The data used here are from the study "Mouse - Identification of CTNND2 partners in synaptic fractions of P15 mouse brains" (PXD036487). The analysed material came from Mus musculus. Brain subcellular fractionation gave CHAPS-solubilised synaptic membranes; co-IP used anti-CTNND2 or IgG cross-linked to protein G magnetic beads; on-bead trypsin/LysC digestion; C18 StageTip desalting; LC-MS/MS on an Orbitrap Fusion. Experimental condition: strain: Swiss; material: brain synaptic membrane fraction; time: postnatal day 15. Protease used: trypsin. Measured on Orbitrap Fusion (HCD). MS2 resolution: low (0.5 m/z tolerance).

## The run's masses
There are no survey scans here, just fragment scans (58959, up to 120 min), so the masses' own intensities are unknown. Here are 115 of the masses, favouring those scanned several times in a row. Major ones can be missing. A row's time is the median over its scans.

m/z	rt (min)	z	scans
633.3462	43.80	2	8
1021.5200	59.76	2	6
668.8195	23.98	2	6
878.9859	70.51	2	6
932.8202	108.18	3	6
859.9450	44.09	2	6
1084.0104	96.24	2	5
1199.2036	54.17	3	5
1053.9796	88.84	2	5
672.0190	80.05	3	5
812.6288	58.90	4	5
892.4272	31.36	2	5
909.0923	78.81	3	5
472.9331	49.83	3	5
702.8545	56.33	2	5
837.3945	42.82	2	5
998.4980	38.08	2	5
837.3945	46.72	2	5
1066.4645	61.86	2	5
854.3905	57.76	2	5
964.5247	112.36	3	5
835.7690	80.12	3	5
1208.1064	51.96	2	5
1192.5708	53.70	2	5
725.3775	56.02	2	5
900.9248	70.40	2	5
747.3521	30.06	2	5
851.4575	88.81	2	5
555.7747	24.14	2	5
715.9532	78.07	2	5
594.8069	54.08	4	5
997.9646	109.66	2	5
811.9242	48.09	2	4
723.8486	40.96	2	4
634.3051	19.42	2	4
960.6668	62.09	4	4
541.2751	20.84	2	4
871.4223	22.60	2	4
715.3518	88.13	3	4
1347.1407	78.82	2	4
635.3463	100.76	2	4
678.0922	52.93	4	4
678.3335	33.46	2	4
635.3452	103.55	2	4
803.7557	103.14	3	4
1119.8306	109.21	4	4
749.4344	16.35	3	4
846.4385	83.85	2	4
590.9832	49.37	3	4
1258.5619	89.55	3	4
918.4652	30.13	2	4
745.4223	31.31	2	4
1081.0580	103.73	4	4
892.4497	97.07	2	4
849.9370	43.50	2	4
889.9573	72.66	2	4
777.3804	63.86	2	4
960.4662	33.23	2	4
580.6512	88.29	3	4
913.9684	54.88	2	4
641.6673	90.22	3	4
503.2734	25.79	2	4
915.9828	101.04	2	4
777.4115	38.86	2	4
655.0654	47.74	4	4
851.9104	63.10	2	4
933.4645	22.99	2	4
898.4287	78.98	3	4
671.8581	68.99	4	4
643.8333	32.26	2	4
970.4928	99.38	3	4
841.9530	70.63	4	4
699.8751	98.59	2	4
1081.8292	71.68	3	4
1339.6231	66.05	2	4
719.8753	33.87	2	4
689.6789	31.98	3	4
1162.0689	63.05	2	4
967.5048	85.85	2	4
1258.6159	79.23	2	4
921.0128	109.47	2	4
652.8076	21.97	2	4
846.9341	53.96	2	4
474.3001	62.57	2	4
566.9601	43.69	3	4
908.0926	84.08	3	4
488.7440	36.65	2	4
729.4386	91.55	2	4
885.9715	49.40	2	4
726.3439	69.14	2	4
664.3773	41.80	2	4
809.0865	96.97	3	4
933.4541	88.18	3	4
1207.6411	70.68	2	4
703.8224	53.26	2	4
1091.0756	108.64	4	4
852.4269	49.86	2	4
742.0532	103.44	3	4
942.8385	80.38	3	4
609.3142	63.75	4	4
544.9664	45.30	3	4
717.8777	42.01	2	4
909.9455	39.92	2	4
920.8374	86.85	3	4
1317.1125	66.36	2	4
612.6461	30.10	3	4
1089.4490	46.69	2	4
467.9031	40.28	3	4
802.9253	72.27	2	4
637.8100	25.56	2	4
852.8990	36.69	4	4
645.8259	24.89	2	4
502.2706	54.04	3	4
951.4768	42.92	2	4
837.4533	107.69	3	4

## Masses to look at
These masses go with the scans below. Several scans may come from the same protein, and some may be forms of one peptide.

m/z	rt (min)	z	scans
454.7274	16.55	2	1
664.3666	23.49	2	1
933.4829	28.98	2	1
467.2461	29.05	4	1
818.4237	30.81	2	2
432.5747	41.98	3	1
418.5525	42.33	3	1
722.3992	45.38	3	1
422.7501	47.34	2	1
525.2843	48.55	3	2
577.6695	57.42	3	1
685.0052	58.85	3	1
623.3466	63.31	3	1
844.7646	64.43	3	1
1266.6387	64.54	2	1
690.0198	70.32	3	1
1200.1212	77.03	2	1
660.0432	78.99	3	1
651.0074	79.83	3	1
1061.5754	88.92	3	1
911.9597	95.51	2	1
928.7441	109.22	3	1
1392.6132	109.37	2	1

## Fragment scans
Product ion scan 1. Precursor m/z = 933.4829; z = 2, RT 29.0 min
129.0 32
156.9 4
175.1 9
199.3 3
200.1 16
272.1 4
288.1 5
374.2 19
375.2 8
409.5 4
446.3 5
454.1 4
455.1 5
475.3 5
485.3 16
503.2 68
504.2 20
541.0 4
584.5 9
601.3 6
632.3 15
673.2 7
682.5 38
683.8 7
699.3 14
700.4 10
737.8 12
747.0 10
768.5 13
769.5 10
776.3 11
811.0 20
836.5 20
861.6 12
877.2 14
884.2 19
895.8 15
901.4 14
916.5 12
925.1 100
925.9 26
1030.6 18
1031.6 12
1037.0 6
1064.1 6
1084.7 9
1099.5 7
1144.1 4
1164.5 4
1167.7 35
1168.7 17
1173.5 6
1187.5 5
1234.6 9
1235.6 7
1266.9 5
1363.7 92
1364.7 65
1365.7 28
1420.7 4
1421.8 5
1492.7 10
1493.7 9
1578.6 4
Match: SSAKEPVHNQGVWASLR, 0.99
Protein: Myotubularin-related protein 13 (Sbf2, E9PXF8)
Assignments: 288.1 y2; 446.3 y4; 632.3 y5; 916.5 y8; 1030.6 y9; 1167.7 y10; 584.5 y10++; 1266.9 y11; 1363.7 y12; 682.5 y12++; 1492.7 y13; 747.0 y13++; 811.0 y14++; 374.2 b4; 503.2 b5; 699.3 b7; 836.5 b8; 1234.6 b12; 1420.7 b13; 1578.6 b15; 485.3 b5-H2O; 475.3 a5; 175.1 y1 or b2; 504.2 b5 13C; 1031.6 y9 13C; 1168.7 y10 13C; 1235.6 b12 13C; 1364.7 y12 13C; 1493.7 y13 13C

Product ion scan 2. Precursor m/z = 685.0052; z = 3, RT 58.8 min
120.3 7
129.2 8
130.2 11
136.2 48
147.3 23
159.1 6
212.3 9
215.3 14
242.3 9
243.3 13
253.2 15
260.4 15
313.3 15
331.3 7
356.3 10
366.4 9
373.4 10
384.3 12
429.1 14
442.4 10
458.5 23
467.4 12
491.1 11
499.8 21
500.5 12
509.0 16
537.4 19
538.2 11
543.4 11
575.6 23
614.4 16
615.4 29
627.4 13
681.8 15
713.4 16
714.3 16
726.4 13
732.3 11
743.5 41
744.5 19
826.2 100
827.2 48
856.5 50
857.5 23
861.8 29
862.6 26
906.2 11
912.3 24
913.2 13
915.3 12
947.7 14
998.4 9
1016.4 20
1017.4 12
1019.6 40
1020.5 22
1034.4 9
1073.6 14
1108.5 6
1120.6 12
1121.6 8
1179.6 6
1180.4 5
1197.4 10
Match: DHSASFSNSTYLQNQLLK, 0.99
Protein: Myotubularin-related protein 13 (Sbf2, E9PXF8)
Assignments: 147.3 y1; 260.4 y2; 373.4 y3; 615.4 y5; 743.5 y6; 856.5 y7; 429.1 y7++; 1019.6 y8; 1120.6 y9; 253.2 b2; 732.3 b7; 467.4 b9++; 1034.4 b10; 1197.4 b11; 129.2 y1-H2O; 242.3 y2-H2O; 243.3 y2-NH3; 356.3 y3-NH3; 726.4 y6-NH3; 627.4 b6-H2O; 458.5 b9-H2O++; 509.0 b10-H2O++; 1179.6 b11-H2O; 120.3 imm F; 136.2 imm Y; 744.5 y6 13C; 1020.5 y8 13C; 1121.6 y9 13C; 1180.4 b11-H2O 13C

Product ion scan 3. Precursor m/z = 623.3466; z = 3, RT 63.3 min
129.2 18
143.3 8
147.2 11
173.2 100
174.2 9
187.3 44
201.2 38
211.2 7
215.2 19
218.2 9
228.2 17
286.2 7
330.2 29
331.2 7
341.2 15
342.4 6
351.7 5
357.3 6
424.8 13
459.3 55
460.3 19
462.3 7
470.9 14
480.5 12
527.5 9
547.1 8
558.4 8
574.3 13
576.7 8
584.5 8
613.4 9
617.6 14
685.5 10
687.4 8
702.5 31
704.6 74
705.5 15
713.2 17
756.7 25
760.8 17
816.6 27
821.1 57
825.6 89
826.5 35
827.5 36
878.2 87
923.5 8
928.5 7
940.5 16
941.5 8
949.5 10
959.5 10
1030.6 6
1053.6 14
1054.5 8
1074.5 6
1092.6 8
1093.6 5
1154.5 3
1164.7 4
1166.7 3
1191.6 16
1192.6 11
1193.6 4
Match: INEARVQELIQENLAK, 0.99
Protein: Myotubularin-related protein 13 (Sbf2, E9PXF8)
Assignments: 147.2 y1; 218.2 y2; 574.3 y5; 702.5 y6; 351.7 y6++; 928.5 y8; 756.7 y13++; 821.1 y14++; 878.2 y15++; 228.2 b2; 357.3 b3; 940.5 b8; 470.9 b8++; 1053.6 b9; 527.5 b9++; 1166.7 b10; 825.6 b14++; 129.2 y1-H2O; 201.2 y2-NH3; 685.5 y6-NH3; 211.2 b2-NH3; 617.6 p-H2O+++; 941.5 b8 13C; 1054.5 b9 13C

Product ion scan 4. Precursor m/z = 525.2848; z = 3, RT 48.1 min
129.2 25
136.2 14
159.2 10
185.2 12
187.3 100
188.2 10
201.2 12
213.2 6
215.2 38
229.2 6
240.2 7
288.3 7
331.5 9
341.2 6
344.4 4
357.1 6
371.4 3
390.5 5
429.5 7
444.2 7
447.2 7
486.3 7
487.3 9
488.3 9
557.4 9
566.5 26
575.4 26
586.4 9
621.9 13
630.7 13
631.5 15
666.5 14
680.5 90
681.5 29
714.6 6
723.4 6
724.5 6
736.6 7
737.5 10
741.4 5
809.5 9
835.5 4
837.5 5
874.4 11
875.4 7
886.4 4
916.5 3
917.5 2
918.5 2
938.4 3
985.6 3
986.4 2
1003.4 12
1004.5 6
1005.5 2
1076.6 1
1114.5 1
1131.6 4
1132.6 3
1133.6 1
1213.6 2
Match: TLVEKEWLSFGHK, 0.99
Protein: Myotubularin-related protein 13 (Sbf2, E9PXF8)
Assignments: 341.2 y3; 488.3 y4; 575.4 y5; 288.3 y5++; 874.4 y7; 1003.4 y8; 1131.6 y9; 566.5 y9++; 630.7 y10++; 680.5 y11++; 215.2 b2; 886.4 b7; 714.6 b12++; 129.2 y1-H2O; 985.6 y8-H2O; 621.9 y10-H2O++; 187.3 a2; 557.4 y9-H2O++ or y5-H2O; 159.2 imm W; 875.4 y7 13C; 1004.5 y8 13C; 1132.6 y9 13C

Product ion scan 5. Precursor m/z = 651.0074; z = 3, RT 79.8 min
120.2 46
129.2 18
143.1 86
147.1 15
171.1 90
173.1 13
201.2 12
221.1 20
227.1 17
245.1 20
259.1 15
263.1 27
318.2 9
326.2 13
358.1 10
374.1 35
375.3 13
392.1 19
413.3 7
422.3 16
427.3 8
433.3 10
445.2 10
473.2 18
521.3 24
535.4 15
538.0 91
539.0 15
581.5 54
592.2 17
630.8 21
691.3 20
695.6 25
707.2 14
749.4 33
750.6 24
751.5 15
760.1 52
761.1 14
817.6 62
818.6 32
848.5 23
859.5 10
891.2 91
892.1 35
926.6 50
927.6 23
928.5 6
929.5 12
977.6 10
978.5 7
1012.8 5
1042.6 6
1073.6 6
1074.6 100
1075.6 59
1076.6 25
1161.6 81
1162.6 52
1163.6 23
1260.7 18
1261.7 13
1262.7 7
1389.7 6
Match: VAFDEEVSPEVVDIFKK, 0.99
Protein: Myotubularin-related protein 13 (Sbf2, E9PXF8)
Assignments: 147.1 y1; 422.3 y3; 535.4 y4; 749.4 y6; 848.5 y7; 977.6 y8; 1074.6 y9; 538.0 y9++; 1161.6 y10; 581.5 y10++; 1260.7 y11; 630.8 y11++; 1389.7 y12; 695.6 y12++; 760.1 y13++; 817.6 y14++; 891.2 y15++; 926.6 y16++; 171.1 b2; 318.2 b3; 433.3 b4; 691.3 b6; 143.1 a2; 120.2 imm F; 978.5 y8 13C; 1075.6 y9 13C; 1162.6 y10 13C; 1261.7 y11 13C

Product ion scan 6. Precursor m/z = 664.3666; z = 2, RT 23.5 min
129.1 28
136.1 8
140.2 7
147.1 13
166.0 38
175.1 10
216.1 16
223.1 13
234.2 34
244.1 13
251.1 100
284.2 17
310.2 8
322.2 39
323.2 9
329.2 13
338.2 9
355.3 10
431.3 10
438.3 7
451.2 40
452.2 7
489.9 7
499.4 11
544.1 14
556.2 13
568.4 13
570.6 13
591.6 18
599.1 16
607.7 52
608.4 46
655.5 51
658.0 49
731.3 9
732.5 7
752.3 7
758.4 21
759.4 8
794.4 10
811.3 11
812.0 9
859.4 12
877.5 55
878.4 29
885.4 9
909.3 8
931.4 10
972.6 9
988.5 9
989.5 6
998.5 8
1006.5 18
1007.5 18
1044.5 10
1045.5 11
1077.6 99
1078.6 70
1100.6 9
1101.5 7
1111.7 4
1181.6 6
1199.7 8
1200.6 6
Match: IHAEPVIHFHK, 0.99
Protein: Myotubularin-related protein 13 (Sbf2, E9PXF8)
Assignments: 147.1 y1; 284.2 y2; 431.3 y3; 568.4 y4; 877.5 y7; 1006.5 y8; 1077.6 y9; 607.7 y10++; 251.1 b2; 322.2 b3; 451.2 b4; 1044.5 b9; 1181.6 b10; 129.1 y1-H2O; 223.1 a2; 655.5 p-H2O++; 452.2 b4 13C; 878.4 y7 13C; 1078.6 y9 13C

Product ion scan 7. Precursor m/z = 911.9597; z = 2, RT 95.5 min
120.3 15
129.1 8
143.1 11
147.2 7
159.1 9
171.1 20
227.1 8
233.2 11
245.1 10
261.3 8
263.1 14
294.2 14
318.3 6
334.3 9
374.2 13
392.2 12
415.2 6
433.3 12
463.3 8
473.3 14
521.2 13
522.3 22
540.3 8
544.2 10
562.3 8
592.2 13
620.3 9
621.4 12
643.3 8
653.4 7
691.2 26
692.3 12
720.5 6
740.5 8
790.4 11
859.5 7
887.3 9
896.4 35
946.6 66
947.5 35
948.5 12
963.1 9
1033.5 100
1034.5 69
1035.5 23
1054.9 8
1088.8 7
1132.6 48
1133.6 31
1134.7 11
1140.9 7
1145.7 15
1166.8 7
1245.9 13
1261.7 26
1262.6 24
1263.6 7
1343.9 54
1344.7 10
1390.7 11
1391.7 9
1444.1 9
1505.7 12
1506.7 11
Relative to scan 5, the neutral mass is about 128.10 Da lighter. Shared peaks include scan 5's b2, b3, b4, b6 and y1. Moved by the same mass: that scan's y3 to 294.2 (y2 here), y6 to 621.4 (y5 here), y7 to 720.5 (y6 here), y9 to 946.6 (y8 here), y10 to 1033.5 (y9 here).
Match: VAFDEEVSPEVVDIFK, 0.99
Protein: Myotubularin-related protein 13 (Sbf2, E9PXF8)
Assignments: 147.2 y1; 294.2 y2; 522.3 y4; 621.4 y5; 720.5 y6; 946.6 y8; 1033.5 y9; 1132.6 y10; 1261.7 y11; 1390.7 y12; 1505.7 y13; 171.1 b2; 318.3 b3; 433.3 b4; 562.3 b5; 691.2 b6; 790.4 b7; 129.1 y1-H2O; 415.2 b4-H2O; 544.2 b5-H2O; 859.5 b8-H2O; 143.1 a2; 692.3 b6 13C; 947.5 y8 13C; 1034.5 y9 13C; 1133.6 y10 13C; 1262.6 y11 13C; 1391.7 y12 13C; 1506.7 y13 13C

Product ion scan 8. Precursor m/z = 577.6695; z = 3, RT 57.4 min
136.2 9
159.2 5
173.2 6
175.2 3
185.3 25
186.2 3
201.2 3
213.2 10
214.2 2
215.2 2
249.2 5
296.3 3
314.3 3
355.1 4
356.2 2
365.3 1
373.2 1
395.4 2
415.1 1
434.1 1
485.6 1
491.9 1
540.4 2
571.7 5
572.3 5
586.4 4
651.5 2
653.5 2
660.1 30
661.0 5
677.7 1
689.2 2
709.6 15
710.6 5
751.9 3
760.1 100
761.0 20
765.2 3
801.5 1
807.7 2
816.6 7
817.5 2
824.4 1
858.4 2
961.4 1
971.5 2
Match: VITVFNSAQRLEVVR, 0.99
Protein: Myotubularin-related protein 13 (Sbf2, E9PXF8)
Assignments: 175.2 y1; 586.4 y10++; 660.1 y11++; 709.6 y12++; 760.1 y13++; 816.6 y14++; 213.2 b2; 314.3 b3; 296.3 b3-H2O; 185.3 a2

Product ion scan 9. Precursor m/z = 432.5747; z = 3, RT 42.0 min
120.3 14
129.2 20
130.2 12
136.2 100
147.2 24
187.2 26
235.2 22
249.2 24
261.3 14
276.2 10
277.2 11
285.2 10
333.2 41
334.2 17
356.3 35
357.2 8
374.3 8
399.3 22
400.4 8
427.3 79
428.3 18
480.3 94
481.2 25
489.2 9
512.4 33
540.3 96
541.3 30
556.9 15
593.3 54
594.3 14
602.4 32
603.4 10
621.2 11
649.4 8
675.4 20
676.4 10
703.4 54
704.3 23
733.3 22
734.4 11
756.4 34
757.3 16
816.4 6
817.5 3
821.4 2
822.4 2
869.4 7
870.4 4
Match: RQAALYIFGEK, 0.99
Protein: Myotubularin-related protein 13 (Sbf2, E9PXF8)
Assignments: 147.2 y1; 276.2 y2; 333.2 y3; 480.3 y4; 593.3 y5; 756.4 y6; 869.4 y7; 285.2 b2; 356.3 b3; 427.3 b4; 540.3 b5; 703.4 b6; 816.4 b7; 399.3 a4; 136.2 imm Y; 357.2 b3 13C; 428.3 b4 13C; 481.2 y4 13C; 541.3 b5 13C; 594.3 y5 13C; 704.3 b6 13C; 757.3 y6 13C; 817.5 b7 13C; 870.4 y7 13C

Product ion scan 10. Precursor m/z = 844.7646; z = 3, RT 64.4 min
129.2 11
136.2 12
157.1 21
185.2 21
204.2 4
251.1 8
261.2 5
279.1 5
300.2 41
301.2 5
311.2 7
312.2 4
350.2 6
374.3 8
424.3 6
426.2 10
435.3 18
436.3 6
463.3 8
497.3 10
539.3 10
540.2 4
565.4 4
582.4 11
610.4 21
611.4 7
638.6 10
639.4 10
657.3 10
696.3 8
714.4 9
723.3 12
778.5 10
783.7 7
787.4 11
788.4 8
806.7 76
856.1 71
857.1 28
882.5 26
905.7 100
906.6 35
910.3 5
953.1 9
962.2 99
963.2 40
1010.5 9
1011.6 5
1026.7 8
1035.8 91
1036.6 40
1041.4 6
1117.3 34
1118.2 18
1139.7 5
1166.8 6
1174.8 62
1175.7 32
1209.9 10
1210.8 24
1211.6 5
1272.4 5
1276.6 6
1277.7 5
Match: LADYFIVVGYDHEKPAGPGEGLGK, 0.99
Protein: Myotubularin-related protein 13 (Sbf2, E9PXF8)
Assignments: 204.2 y2; 374.3 y4; 657.3 y7; 714.4 y8; 882.5 y10; 1010.5 y11; 1139.7 y12; 1276.6 y13; 426.2 y13+++; 806.7 y16++; 856.1 y17++; 905.7 y18++; 962.2 y19++; 1035.8 y20++; 1117.3 y21++; 1174.8 y22++; 1209.9 y23++; 185.2 b2; 300.2 b3; 463.3 b4; 610.4 b5; 723.3 b6; 129.2 y1-H2O; 953.1 y19-H2O++; 1026.7 y20-H2O++; 157.1 a2; 435.3 a4; 582.4 a5; 136.2 imm Y; 611.4 b5 13C; 1011.6 y11 13C; 1277.7 y13 13C

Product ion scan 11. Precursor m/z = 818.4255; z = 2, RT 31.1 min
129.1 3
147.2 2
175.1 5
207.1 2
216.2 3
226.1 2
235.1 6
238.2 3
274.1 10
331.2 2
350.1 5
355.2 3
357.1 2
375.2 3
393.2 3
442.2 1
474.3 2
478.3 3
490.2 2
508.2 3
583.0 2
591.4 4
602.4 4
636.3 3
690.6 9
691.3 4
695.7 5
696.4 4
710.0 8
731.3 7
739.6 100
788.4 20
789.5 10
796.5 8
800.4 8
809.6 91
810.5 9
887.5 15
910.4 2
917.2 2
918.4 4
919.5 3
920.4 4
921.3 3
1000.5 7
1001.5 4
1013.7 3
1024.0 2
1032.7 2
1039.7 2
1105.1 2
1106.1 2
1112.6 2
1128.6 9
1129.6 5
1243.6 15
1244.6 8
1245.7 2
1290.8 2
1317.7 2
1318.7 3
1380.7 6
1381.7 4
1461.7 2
Match: GTPHDQLVGEQTVVR, 0.99
Protein: Myotubularin-related protein 13 (Sbf2, E9PXF8)
Assignments: 175.1 y1; 274.1 y2; 474.3 y4; 602.4 y5; 788.4 y7; 887.5 y8; 1000.5 y9; 1128.6 y10; 1243.6 y11; 1380.7 y12; 690.6 y12++; 739.6 y13++; 393.2 b4; 508.2 b5; 636.3 b6; 1461.7 b14; 355.2 y3-H2O; 238.2 b3-H2O; 490.2 b5-H2O; 809.6 p-H2O++; 789.5 y7 13C; 1001.5 y9 13C; 1129.6 y10 13C; 1244.6 y11 13C; 1381.7 y12 13C

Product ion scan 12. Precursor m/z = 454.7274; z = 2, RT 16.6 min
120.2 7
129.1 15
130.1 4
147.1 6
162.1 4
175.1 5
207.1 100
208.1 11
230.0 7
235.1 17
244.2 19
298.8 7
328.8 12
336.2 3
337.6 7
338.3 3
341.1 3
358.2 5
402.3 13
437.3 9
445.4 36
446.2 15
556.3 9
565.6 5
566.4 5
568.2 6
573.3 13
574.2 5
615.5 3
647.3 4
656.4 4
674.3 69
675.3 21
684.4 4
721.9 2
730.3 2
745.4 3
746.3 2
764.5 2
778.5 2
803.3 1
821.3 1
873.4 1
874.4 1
Match: SFTQSNPK, 0.99
Protein: Myotubularin-related protein 13 (Sbf2, E9PXF8)
Assignments: 147.1 y1; 244.2 y2; 358.2 y3; 573.3 y5; 674.3 y6; 337.6 y6++; 235.1 b2; 336.2 b3; 129.1 y1-H2O; 341.1 y3-NH3; 556.3 y5-NH3; 656.4 y6-H2O; 328.8 y6-H2O++; 402.3 y7-H2O++; 647.3 b6-H2O; 745.4 b7-NH3; 207.1 a2; 120.2 imm F; 574.2 y5 13C; 675.3 y6 13C

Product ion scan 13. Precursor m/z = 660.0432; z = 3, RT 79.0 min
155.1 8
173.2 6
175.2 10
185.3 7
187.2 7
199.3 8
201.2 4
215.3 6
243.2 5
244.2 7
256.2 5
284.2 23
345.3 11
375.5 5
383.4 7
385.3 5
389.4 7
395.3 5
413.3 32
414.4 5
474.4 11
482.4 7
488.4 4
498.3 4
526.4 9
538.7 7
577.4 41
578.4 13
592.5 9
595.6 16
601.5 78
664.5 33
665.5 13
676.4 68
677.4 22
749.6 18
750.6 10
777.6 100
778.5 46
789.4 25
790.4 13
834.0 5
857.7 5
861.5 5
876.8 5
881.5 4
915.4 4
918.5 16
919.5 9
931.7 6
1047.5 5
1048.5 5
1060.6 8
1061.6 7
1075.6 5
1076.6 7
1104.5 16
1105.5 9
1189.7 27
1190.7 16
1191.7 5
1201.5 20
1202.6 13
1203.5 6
Match: ILRPALLPGEEIVCEGLR, 0.99
Protein: Myotubularin-related protein 13 (Sbf2, E9PXF8)
Assignments: 175.2 y1; 345.3 y3; 173.2 y3++; 474.4 y4; 577.4 y5; 676.4 y6; 789.4 y7; 395.3 y7++; 918.5 y8; 1047.5 y9; 1104.5 y10; 1201.5 y11; 601.5 y11++; 383.4 b3; 664.5 b6; 777.6 b7; 389.4 b7++; 931.7 b9; 1060.6 b10; 1189.7 b11; 595.6 b11++; 592.5 y11-H2O++; 857.7 b8-NH3; 199.3 a2; 749.6 a7; 578.4 y5 13C; 665.5 b6 13C; 677.4 y6 13C; 778.5 b7 13C; 790.4 y7 13C; 919.5 y8 13C; 1048.5 y9 13C; 1105.5 y10 13C; 1190.7 b11 13C; 1202.6 y11 13C

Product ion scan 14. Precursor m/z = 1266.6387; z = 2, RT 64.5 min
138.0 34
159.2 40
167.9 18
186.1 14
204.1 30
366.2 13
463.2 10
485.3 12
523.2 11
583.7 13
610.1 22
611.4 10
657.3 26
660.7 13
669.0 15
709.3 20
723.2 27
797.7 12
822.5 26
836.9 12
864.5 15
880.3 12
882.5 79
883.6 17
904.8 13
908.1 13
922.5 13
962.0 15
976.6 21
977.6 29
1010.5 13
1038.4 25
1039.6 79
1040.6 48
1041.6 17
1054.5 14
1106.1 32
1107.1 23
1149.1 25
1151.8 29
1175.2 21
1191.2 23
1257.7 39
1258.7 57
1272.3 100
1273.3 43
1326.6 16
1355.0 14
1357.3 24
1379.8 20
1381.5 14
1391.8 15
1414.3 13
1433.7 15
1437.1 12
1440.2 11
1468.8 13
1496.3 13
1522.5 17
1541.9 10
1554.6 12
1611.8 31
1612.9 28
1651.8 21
The same neutral mass as scan 10, at another charge and at about the same time. The peaks in common include scan 10's b4, b5, b6, y2, y7, y10, y11 and y19++.
Match: LADYFIVVGYDHEKPAGPGEGLGK, 0.90
Protein: Myotubularin-related protein 13 (Sbf2, E9PXF8)
Assignments: 204.1 y2; 657.3 y7; 882.5 y10; 1010.5 y11; 1391.8 y14; 1554.6 y15; 1611.8 y16; 962.0 y19++; 463.2 b4; 610.1 b5; 723.2 b6; 822.5 b7; 186.1 y2-H2O; 485.3 y5-H2O; 1257.7 p-H2O++; 883.6 y10 13C; 1612.9 y16 13C

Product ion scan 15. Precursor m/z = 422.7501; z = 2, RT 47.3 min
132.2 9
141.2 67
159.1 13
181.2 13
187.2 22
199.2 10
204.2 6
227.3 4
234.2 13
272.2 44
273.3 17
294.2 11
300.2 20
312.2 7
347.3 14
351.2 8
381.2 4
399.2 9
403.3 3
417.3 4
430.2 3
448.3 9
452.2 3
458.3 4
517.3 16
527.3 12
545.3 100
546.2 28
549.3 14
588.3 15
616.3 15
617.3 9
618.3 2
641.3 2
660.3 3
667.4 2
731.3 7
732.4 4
Match: LWPTLSK, 0.98
Protein: Myotubularin-related protein 13 (Sbf2, E9PXF8)
Assignments: 234.2 y2; 347.3 y3; 448.3 y4; 545.3 y5; 731.3 y6; 300.2 b2; 430.2 y4-H2O; 527.3 y5-H2O; 272.2 a2; 159.1 imm W; 546.2 y5 13C; 732.4 y6 13C

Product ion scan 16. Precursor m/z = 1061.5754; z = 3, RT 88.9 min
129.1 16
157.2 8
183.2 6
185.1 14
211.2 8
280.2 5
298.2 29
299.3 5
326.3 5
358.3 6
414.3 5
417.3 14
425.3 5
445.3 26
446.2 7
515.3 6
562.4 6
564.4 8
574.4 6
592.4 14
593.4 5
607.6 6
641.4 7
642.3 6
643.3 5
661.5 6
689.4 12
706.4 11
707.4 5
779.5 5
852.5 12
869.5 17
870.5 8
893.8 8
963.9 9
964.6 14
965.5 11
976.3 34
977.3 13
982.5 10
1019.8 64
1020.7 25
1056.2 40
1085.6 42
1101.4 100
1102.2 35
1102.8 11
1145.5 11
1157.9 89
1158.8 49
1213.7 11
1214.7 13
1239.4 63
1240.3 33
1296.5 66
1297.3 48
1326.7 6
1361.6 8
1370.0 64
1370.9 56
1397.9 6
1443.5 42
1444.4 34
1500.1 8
Match: SPIFFNYLYSPVEVEALKPNVNVSSLKK, 0.99
Protein: Myotubularin-related protein 13 (Sbf2, E9PXF8)
Assignments: 562.4 y5; 661.5 y6; 1085.6 y10; 1213.7 y11; 607.6 y11++; 1397.9 y13; 976.3 y18++; 1019.8 y19++; 1101.4 y20++; 1157.9 y21++; 1239.4 y22++; 1296.5 y23++; 1370.0 y24++; 1443.5 y25++; 1500.1 y26++; 185.1 b2; 298.2 b3; 445.3 b4; 592.4 b5; 706.4 b6; 869.5 b7; 982.5 b8; 1145.5 b9; 779.5 b13++; 129.1 y1-H2O; 280.2 b3-H2O; 574.4 b5-H2O; 689.4 b6-NH3; 852.5 b7-NH3; 964.6 b8-H2O; 1214.7 b10-H2O; 157.2 a2; 417.3 a4; 564.4 a5; 446.2 b4 13C; 593.4 b5 13C; 707.4 b6 13C; 870.5 b7 13C; 965.5 b8-H2O 13C

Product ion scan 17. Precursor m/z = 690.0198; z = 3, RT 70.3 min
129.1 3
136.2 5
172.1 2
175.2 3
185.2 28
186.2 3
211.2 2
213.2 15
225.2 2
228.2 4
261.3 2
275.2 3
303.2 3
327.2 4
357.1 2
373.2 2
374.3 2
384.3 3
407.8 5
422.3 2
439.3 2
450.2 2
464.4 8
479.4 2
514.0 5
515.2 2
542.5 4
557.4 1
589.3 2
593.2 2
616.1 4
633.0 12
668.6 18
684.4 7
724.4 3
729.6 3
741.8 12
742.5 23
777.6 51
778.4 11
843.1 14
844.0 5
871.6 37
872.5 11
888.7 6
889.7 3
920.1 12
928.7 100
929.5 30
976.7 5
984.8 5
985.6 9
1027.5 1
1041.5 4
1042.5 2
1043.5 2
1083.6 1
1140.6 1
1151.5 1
Match: VLNGMAFAGFVSERGPPYR, 0.99
Protein: Myotubularin-related protein 13 (Sbf2, E9PXF8)
Assignments: 175.2 y1; 633.0 y11++; 668.6 y12++; 741.8 y13++; 777.6 y14++; 843.1 y15++; 871.6 y16++; 928.7 y17++; 213.2 b2; 327.2 b3; 384.3 b4; 185.2 a2; 684.4 p-H2O+++; 136.2 imm Y

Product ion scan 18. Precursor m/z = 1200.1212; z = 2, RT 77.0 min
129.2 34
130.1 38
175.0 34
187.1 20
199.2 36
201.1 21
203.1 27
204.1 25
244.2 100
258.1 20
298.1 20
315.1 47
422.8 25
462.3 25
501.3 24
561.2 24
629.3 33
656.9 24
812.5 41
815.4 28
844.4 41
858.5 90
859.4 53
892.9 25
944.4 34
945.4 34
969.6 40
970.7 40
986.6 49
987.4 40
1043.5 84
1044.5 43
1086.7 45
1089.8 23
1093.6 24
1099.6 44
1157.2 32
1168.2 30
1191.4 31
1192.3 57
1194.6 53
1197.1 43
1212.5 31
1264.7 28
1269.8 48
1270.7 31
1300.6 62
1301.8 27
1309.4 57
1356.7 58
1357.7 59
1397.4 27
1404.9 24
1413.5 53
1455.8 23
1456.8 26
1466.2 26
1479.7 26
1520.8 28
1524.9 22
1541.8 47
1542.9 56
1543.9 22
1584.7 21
Match: KEEIEGEEVSGLIQPAEVFAPK, 0.99
Protein: Myotubularin-related protein 13 (Sbf2, E9PXF8)
Assignments: 244.2 y2; 315.1 y3; 462.3 y4; 561.2 y5; 858.5 y8; 986.6 y9; 1099.6 y10; 1269.8 y12; 1356.7 y13; 1455.8 y14; 258.1 b2; 629.3 b5; 815.4 b7; 944.4 b8; 1043.5 b9; 1300.6 b12; 1541.8 b14; 129.2 y1-H2O; 298.1 y3-NH3; 1191.4 p-H2O++; 859.4 y8 13C; 1044.5 b9 13C; 1270.7 y12 13C; 1301.8 b12 13C; 1357.7 y13 13C; 1456.8 y14 13C; 1542.9 b14 13C

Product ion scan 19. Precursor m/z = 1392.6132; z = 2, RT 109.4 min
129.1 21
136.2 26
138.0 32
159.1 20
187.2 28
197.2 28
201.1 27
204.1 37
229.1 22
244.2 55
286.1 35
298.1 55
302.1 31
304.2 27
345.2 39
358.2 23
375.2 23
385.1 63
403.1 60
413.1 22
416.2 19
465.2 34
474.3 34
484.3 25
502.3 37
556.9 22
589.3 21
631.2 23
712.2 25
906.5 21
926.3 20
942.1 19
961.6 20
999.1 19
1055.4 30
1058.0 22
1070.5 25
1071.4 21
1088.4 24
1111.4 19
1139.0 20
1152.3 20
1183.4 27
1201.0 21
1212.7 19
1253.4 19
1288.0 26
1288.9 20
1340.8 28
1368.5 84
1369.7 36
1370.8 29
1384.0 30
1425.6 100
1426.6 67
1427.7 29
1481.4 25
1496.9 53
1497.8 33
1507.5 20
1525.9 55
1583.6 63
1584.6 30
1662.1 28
Match: WDYYTEETLSAGPSYDWMMLTPK, 0.99
Protein: Myotubularin-related protein 13 (Sbf2, E9PXF8)
Assignments: 244.2 y2; 345.2 y3; 589.3 y5; 906.5 y7; 1368.5 y11; 1425.6 y12; 1496.9 y13; 1583.6 y14; 302.1 b2; 465.2 b3; 1088.4 b8; 129.1 y1-H2O; 1183.4 b9-H2O; 1384.0 p-H2O++; 136.2 imm Y; 1426.6 y12 13C; 1497.8 y13 13C; 1584.6 y14 13C

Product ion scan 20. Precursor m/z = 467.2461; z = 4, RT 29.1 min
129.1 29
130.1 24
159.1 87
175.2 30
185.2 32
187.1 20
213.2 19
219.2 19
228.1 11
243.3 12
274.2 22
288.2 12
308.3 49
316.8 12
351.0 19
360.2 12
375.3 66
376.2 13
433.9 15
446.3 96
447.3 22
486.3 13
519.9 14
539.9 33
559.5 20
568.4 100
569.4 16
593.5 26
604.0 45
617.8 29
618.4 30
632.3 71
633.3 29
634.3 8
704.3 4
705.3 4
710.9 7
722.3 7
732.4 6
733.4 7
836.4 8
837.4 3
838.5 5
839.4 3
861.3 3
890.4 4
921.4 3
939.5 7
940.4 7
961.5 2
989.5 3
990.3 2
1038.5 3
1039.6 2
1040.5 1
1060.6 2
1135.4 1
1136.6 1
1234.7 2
The same neutral mass as scan 1, at another charge and at about the same time. Recurring here: scan 1's b8, b12, y2, y4 and y5.
Match: SSAKEPVHNQGVWASLR, 0.99
Protein: Myotubularin-related protein 13 (Sbf2, E9PXF8)
Assignments: 175.2 y1; 288.2 y2; 375.3 y3; 446.3 y4; 632.3 y5; 316.8 y5++; 836.4 b8; 539.9 b10++; 360.2 b10+++; 1135.4 b11; 568.4 b11++; 1234.7 b12; 617.8 b12++; 710.9 b13++; 228.1 b3-H2O; 486.3 b5-NH3; 243.3 b5-H2O++; 1060.6 b10-H2O; 159.1 imm W; 376.2 y3 13C; 447.3 y4 13C; 633.3 y5 13C; 837.4 b8 13C; 1136.6 b11 13C

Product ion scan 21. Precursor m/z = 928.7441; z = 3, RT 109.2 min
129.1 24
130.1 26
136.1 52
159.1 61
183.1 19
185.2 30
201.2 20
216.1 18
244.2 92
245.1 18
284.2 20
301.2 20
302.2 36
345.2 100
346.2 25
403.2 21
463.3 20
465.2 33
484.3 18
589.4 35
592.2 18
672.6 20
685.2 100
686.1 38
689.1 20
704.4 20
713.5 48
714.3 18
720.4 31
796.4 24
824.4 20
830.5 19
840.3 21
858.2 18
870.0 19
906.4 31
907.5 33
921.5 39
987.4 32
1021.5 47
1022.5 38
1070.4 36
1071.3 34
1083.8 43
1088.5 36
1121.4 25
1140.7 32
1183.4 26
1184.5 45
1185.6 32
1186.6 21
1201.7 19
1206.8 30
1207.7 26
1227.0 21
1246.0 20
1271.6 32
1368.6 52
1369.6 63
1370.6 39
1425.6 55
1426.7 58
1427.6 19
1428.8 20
Same neutral mass as scan 19, at another charge and at about the same time. Shared peaks include that scan's b3, b8, y2, y3, y5, y7, y11 and y12.
Match: WDYYTEETLSAGPSYDWMMLTPK, 0.99
Protein: Myotubularin-related protein 13 (Sbf2, E9PXF8)
Assignments: 244.2 y2; 345.2 y3; 589.4 y5; 720.4 y6; 906.4 y7; 1021.5 y8; 1184.5 y9; 1271.6 y10; 1368.6 y11; 685.2 y11++; 1425.6 y12; 713.5 y12++; 302.2 b2; 465.2 b3; 858.2 b6; 987.4 b7; 1088.5 b8; 129.1 y1-H2O; 130.1 y1-NH3; 704.4 y12-H2O++; 840.3 b6-H2O; 1070.4 b8-H2O; 136.1 imm Y; 159.1 imm W; 1022.5 y8 13C; 1185.6 y9 13C; 1426.7 y12 13C

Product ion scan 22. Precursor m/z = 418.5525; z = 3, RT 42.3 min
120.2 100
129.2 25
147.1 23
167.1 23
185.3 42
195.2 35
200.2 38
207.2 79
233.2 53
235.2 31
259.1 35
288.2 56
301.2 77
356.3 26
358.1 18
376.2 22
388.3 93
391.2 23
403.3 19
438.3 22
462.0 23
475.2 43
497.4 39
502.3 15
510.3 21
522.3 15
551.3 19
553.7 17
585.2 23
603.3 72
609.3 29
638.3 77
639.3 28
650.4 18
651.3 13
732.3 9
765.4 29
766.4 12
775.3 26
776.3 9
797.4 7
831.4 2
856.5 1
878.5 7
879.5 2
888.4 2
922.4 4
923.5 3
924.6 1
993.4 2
Match: FLAFHYVSNR, 0.99
Protein: Myotubularin-related protein 13 (Sbf2, E9PXF8)
Assignments: 376.2 y3; 475.2 y4; 638.3 y5; 775.3 y6; 388.3 y6++; 259.1 y6+++; 922.4 y7; 462.0 y7++; 993.4 y8; 497.4 y8++; 553.7 y9++; 878.5 b7; 358.1 y3-H2O; 233.2 a2; 120.2 imm F; 639.3 y5 13C; 776.3 y6 13C; 879.5 b7 13C; 923.5 y7 13C

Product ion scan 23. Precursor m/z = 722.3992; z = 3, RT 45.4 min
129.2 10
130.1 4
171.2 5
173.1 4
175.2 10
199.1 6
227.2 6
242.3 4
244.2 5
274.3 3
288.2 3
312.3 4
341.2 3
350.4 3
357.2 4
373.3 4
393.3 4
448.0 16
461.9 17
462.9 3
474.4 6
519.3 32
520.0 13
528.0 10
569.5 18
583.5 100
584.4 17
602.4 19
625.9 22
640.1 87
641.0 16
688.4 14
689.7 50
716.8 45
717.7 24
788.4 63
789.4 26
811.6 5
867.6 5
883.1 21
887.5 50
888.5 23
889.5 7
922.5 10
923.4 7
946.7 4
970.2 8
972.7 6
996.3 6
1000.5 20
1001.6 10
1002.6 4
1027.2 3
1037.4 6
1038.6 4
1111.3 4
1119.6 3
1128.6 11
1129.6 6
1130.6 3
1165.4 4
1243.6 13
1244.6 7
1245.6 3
Against scan 11, the neutral mass is about 529.34 Da heavier. The peaks in common include scan 11's y2, y4, y5, y7, y8, y9, y10 and y11. Moved by the same mass: scan 11's b4 to 922.5 (b8 here).
Match: ILFRGTPHDQLVGEQTVVR, 0.99
Protein: Myotubularin-related protein 13 (Sbf2, E9PXF8)
Assignments: 175.2 y1; 274.3 y2; 373.3 y3; 474.4 y4; 602.4 y5; 788.4 y7; 887.5 y8; 1000.5 y9; 1128.6 y10; 1243.6 y11; 970.2 y17++; 227.2 b2; 688.4 b6; 393.3 b7++; 922.5 b8; 461.9 b8++; 519.3 b9++; 583.5 b10++; 640.1 b11++; 689.7 b12++; 946.7 b17++; 996.3 b18++; 199.1 a2; 716.8 p-H2O+++; 789.4 y7 13C; 888.5 y8 13C; 923.4 b8 13C; 1001.6 y9 13C; 1129.6 y10 13C; 1244.6 y11 13C

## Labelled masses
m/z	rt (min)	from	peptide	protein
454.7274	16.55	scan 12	SFTQSNPK	Sbf2
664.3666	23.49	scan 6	IHAEPVIHFHK	Sbf2
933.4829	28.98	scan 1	SSAKEPVHNQGVWASLR	Sbf2
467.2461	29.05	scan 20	SSAKEPVHNQGVWASLR	Sbf2
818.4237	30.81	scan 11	GTPHDQLVGEQTVVR	Sbf2
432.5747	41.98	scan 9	RQAALYIFGEK	Sbf2
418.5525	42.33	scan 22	FLAFHYVSNR	Sbf2
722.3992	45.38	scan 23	ILFRGTPHDQLVGEQTVVR	Sbf2
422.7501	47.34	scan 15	LWPTLSK	Sbf2
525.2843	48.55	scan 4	TLVEKEWLSFGHK	Sbf2
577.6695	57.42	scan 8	VITVFNSAQRLEVVR	Sbf2
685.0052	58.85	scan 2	DHSASFSNSTYLQNQLLK	Sbf2
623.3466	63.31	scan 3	INEARVQELIQENLAK	Sbf2
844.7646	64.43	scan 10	LADYFIVVGYDHEKPAGPGEGLGK	Sbf2
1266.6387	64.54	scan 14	LADYFIVVGYDHEKPAGPGEGLGK	Sbf2
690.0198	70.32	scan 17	VLNGMAFAGFVSERGPPYR	Sbf2
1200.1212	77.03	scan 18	KEEIEGEEVSGLIQPAEVFAPK	Sbf2
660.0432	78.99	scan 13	ILRPALLPGEEIVCEGLR	Sbf2
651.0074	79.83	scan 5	VAFDEEVSPEVVDIFKK	Sbf2
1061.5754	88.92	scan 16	SPIFFNYLYSPVEVEALKPNVNVSSLKK	Sbf2
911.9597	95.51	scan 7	VAFDEEVSPEVVDIFK	Sbf2
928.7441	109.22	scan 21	WDYYTEETLSAGPSYDWMMLTPK	Sbf2
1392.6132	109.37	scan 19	WDYYTEETLSAGPSYDWMMLTPK	Sbf2

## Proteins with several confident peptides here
- Scans 1, 2, 3, 4, 5, 6, 7, 8, 9, 10, 11, 12, 13, 14, 15, 16, 17, 18, 19, 20, 21, 22 and 23: 20 peptides of Myotubularin-related protein 13 (Sbf2, E9PXF8). These scans cover residues 4-27, 98-119, 379-389, 407-425, 496-511, 540-554, 721-727, 871-888, 923-941, 980-996, 1270-1294, 1317-1345, 1463-1475, 1522-1531 and 1575-1625 of its 1872 residues.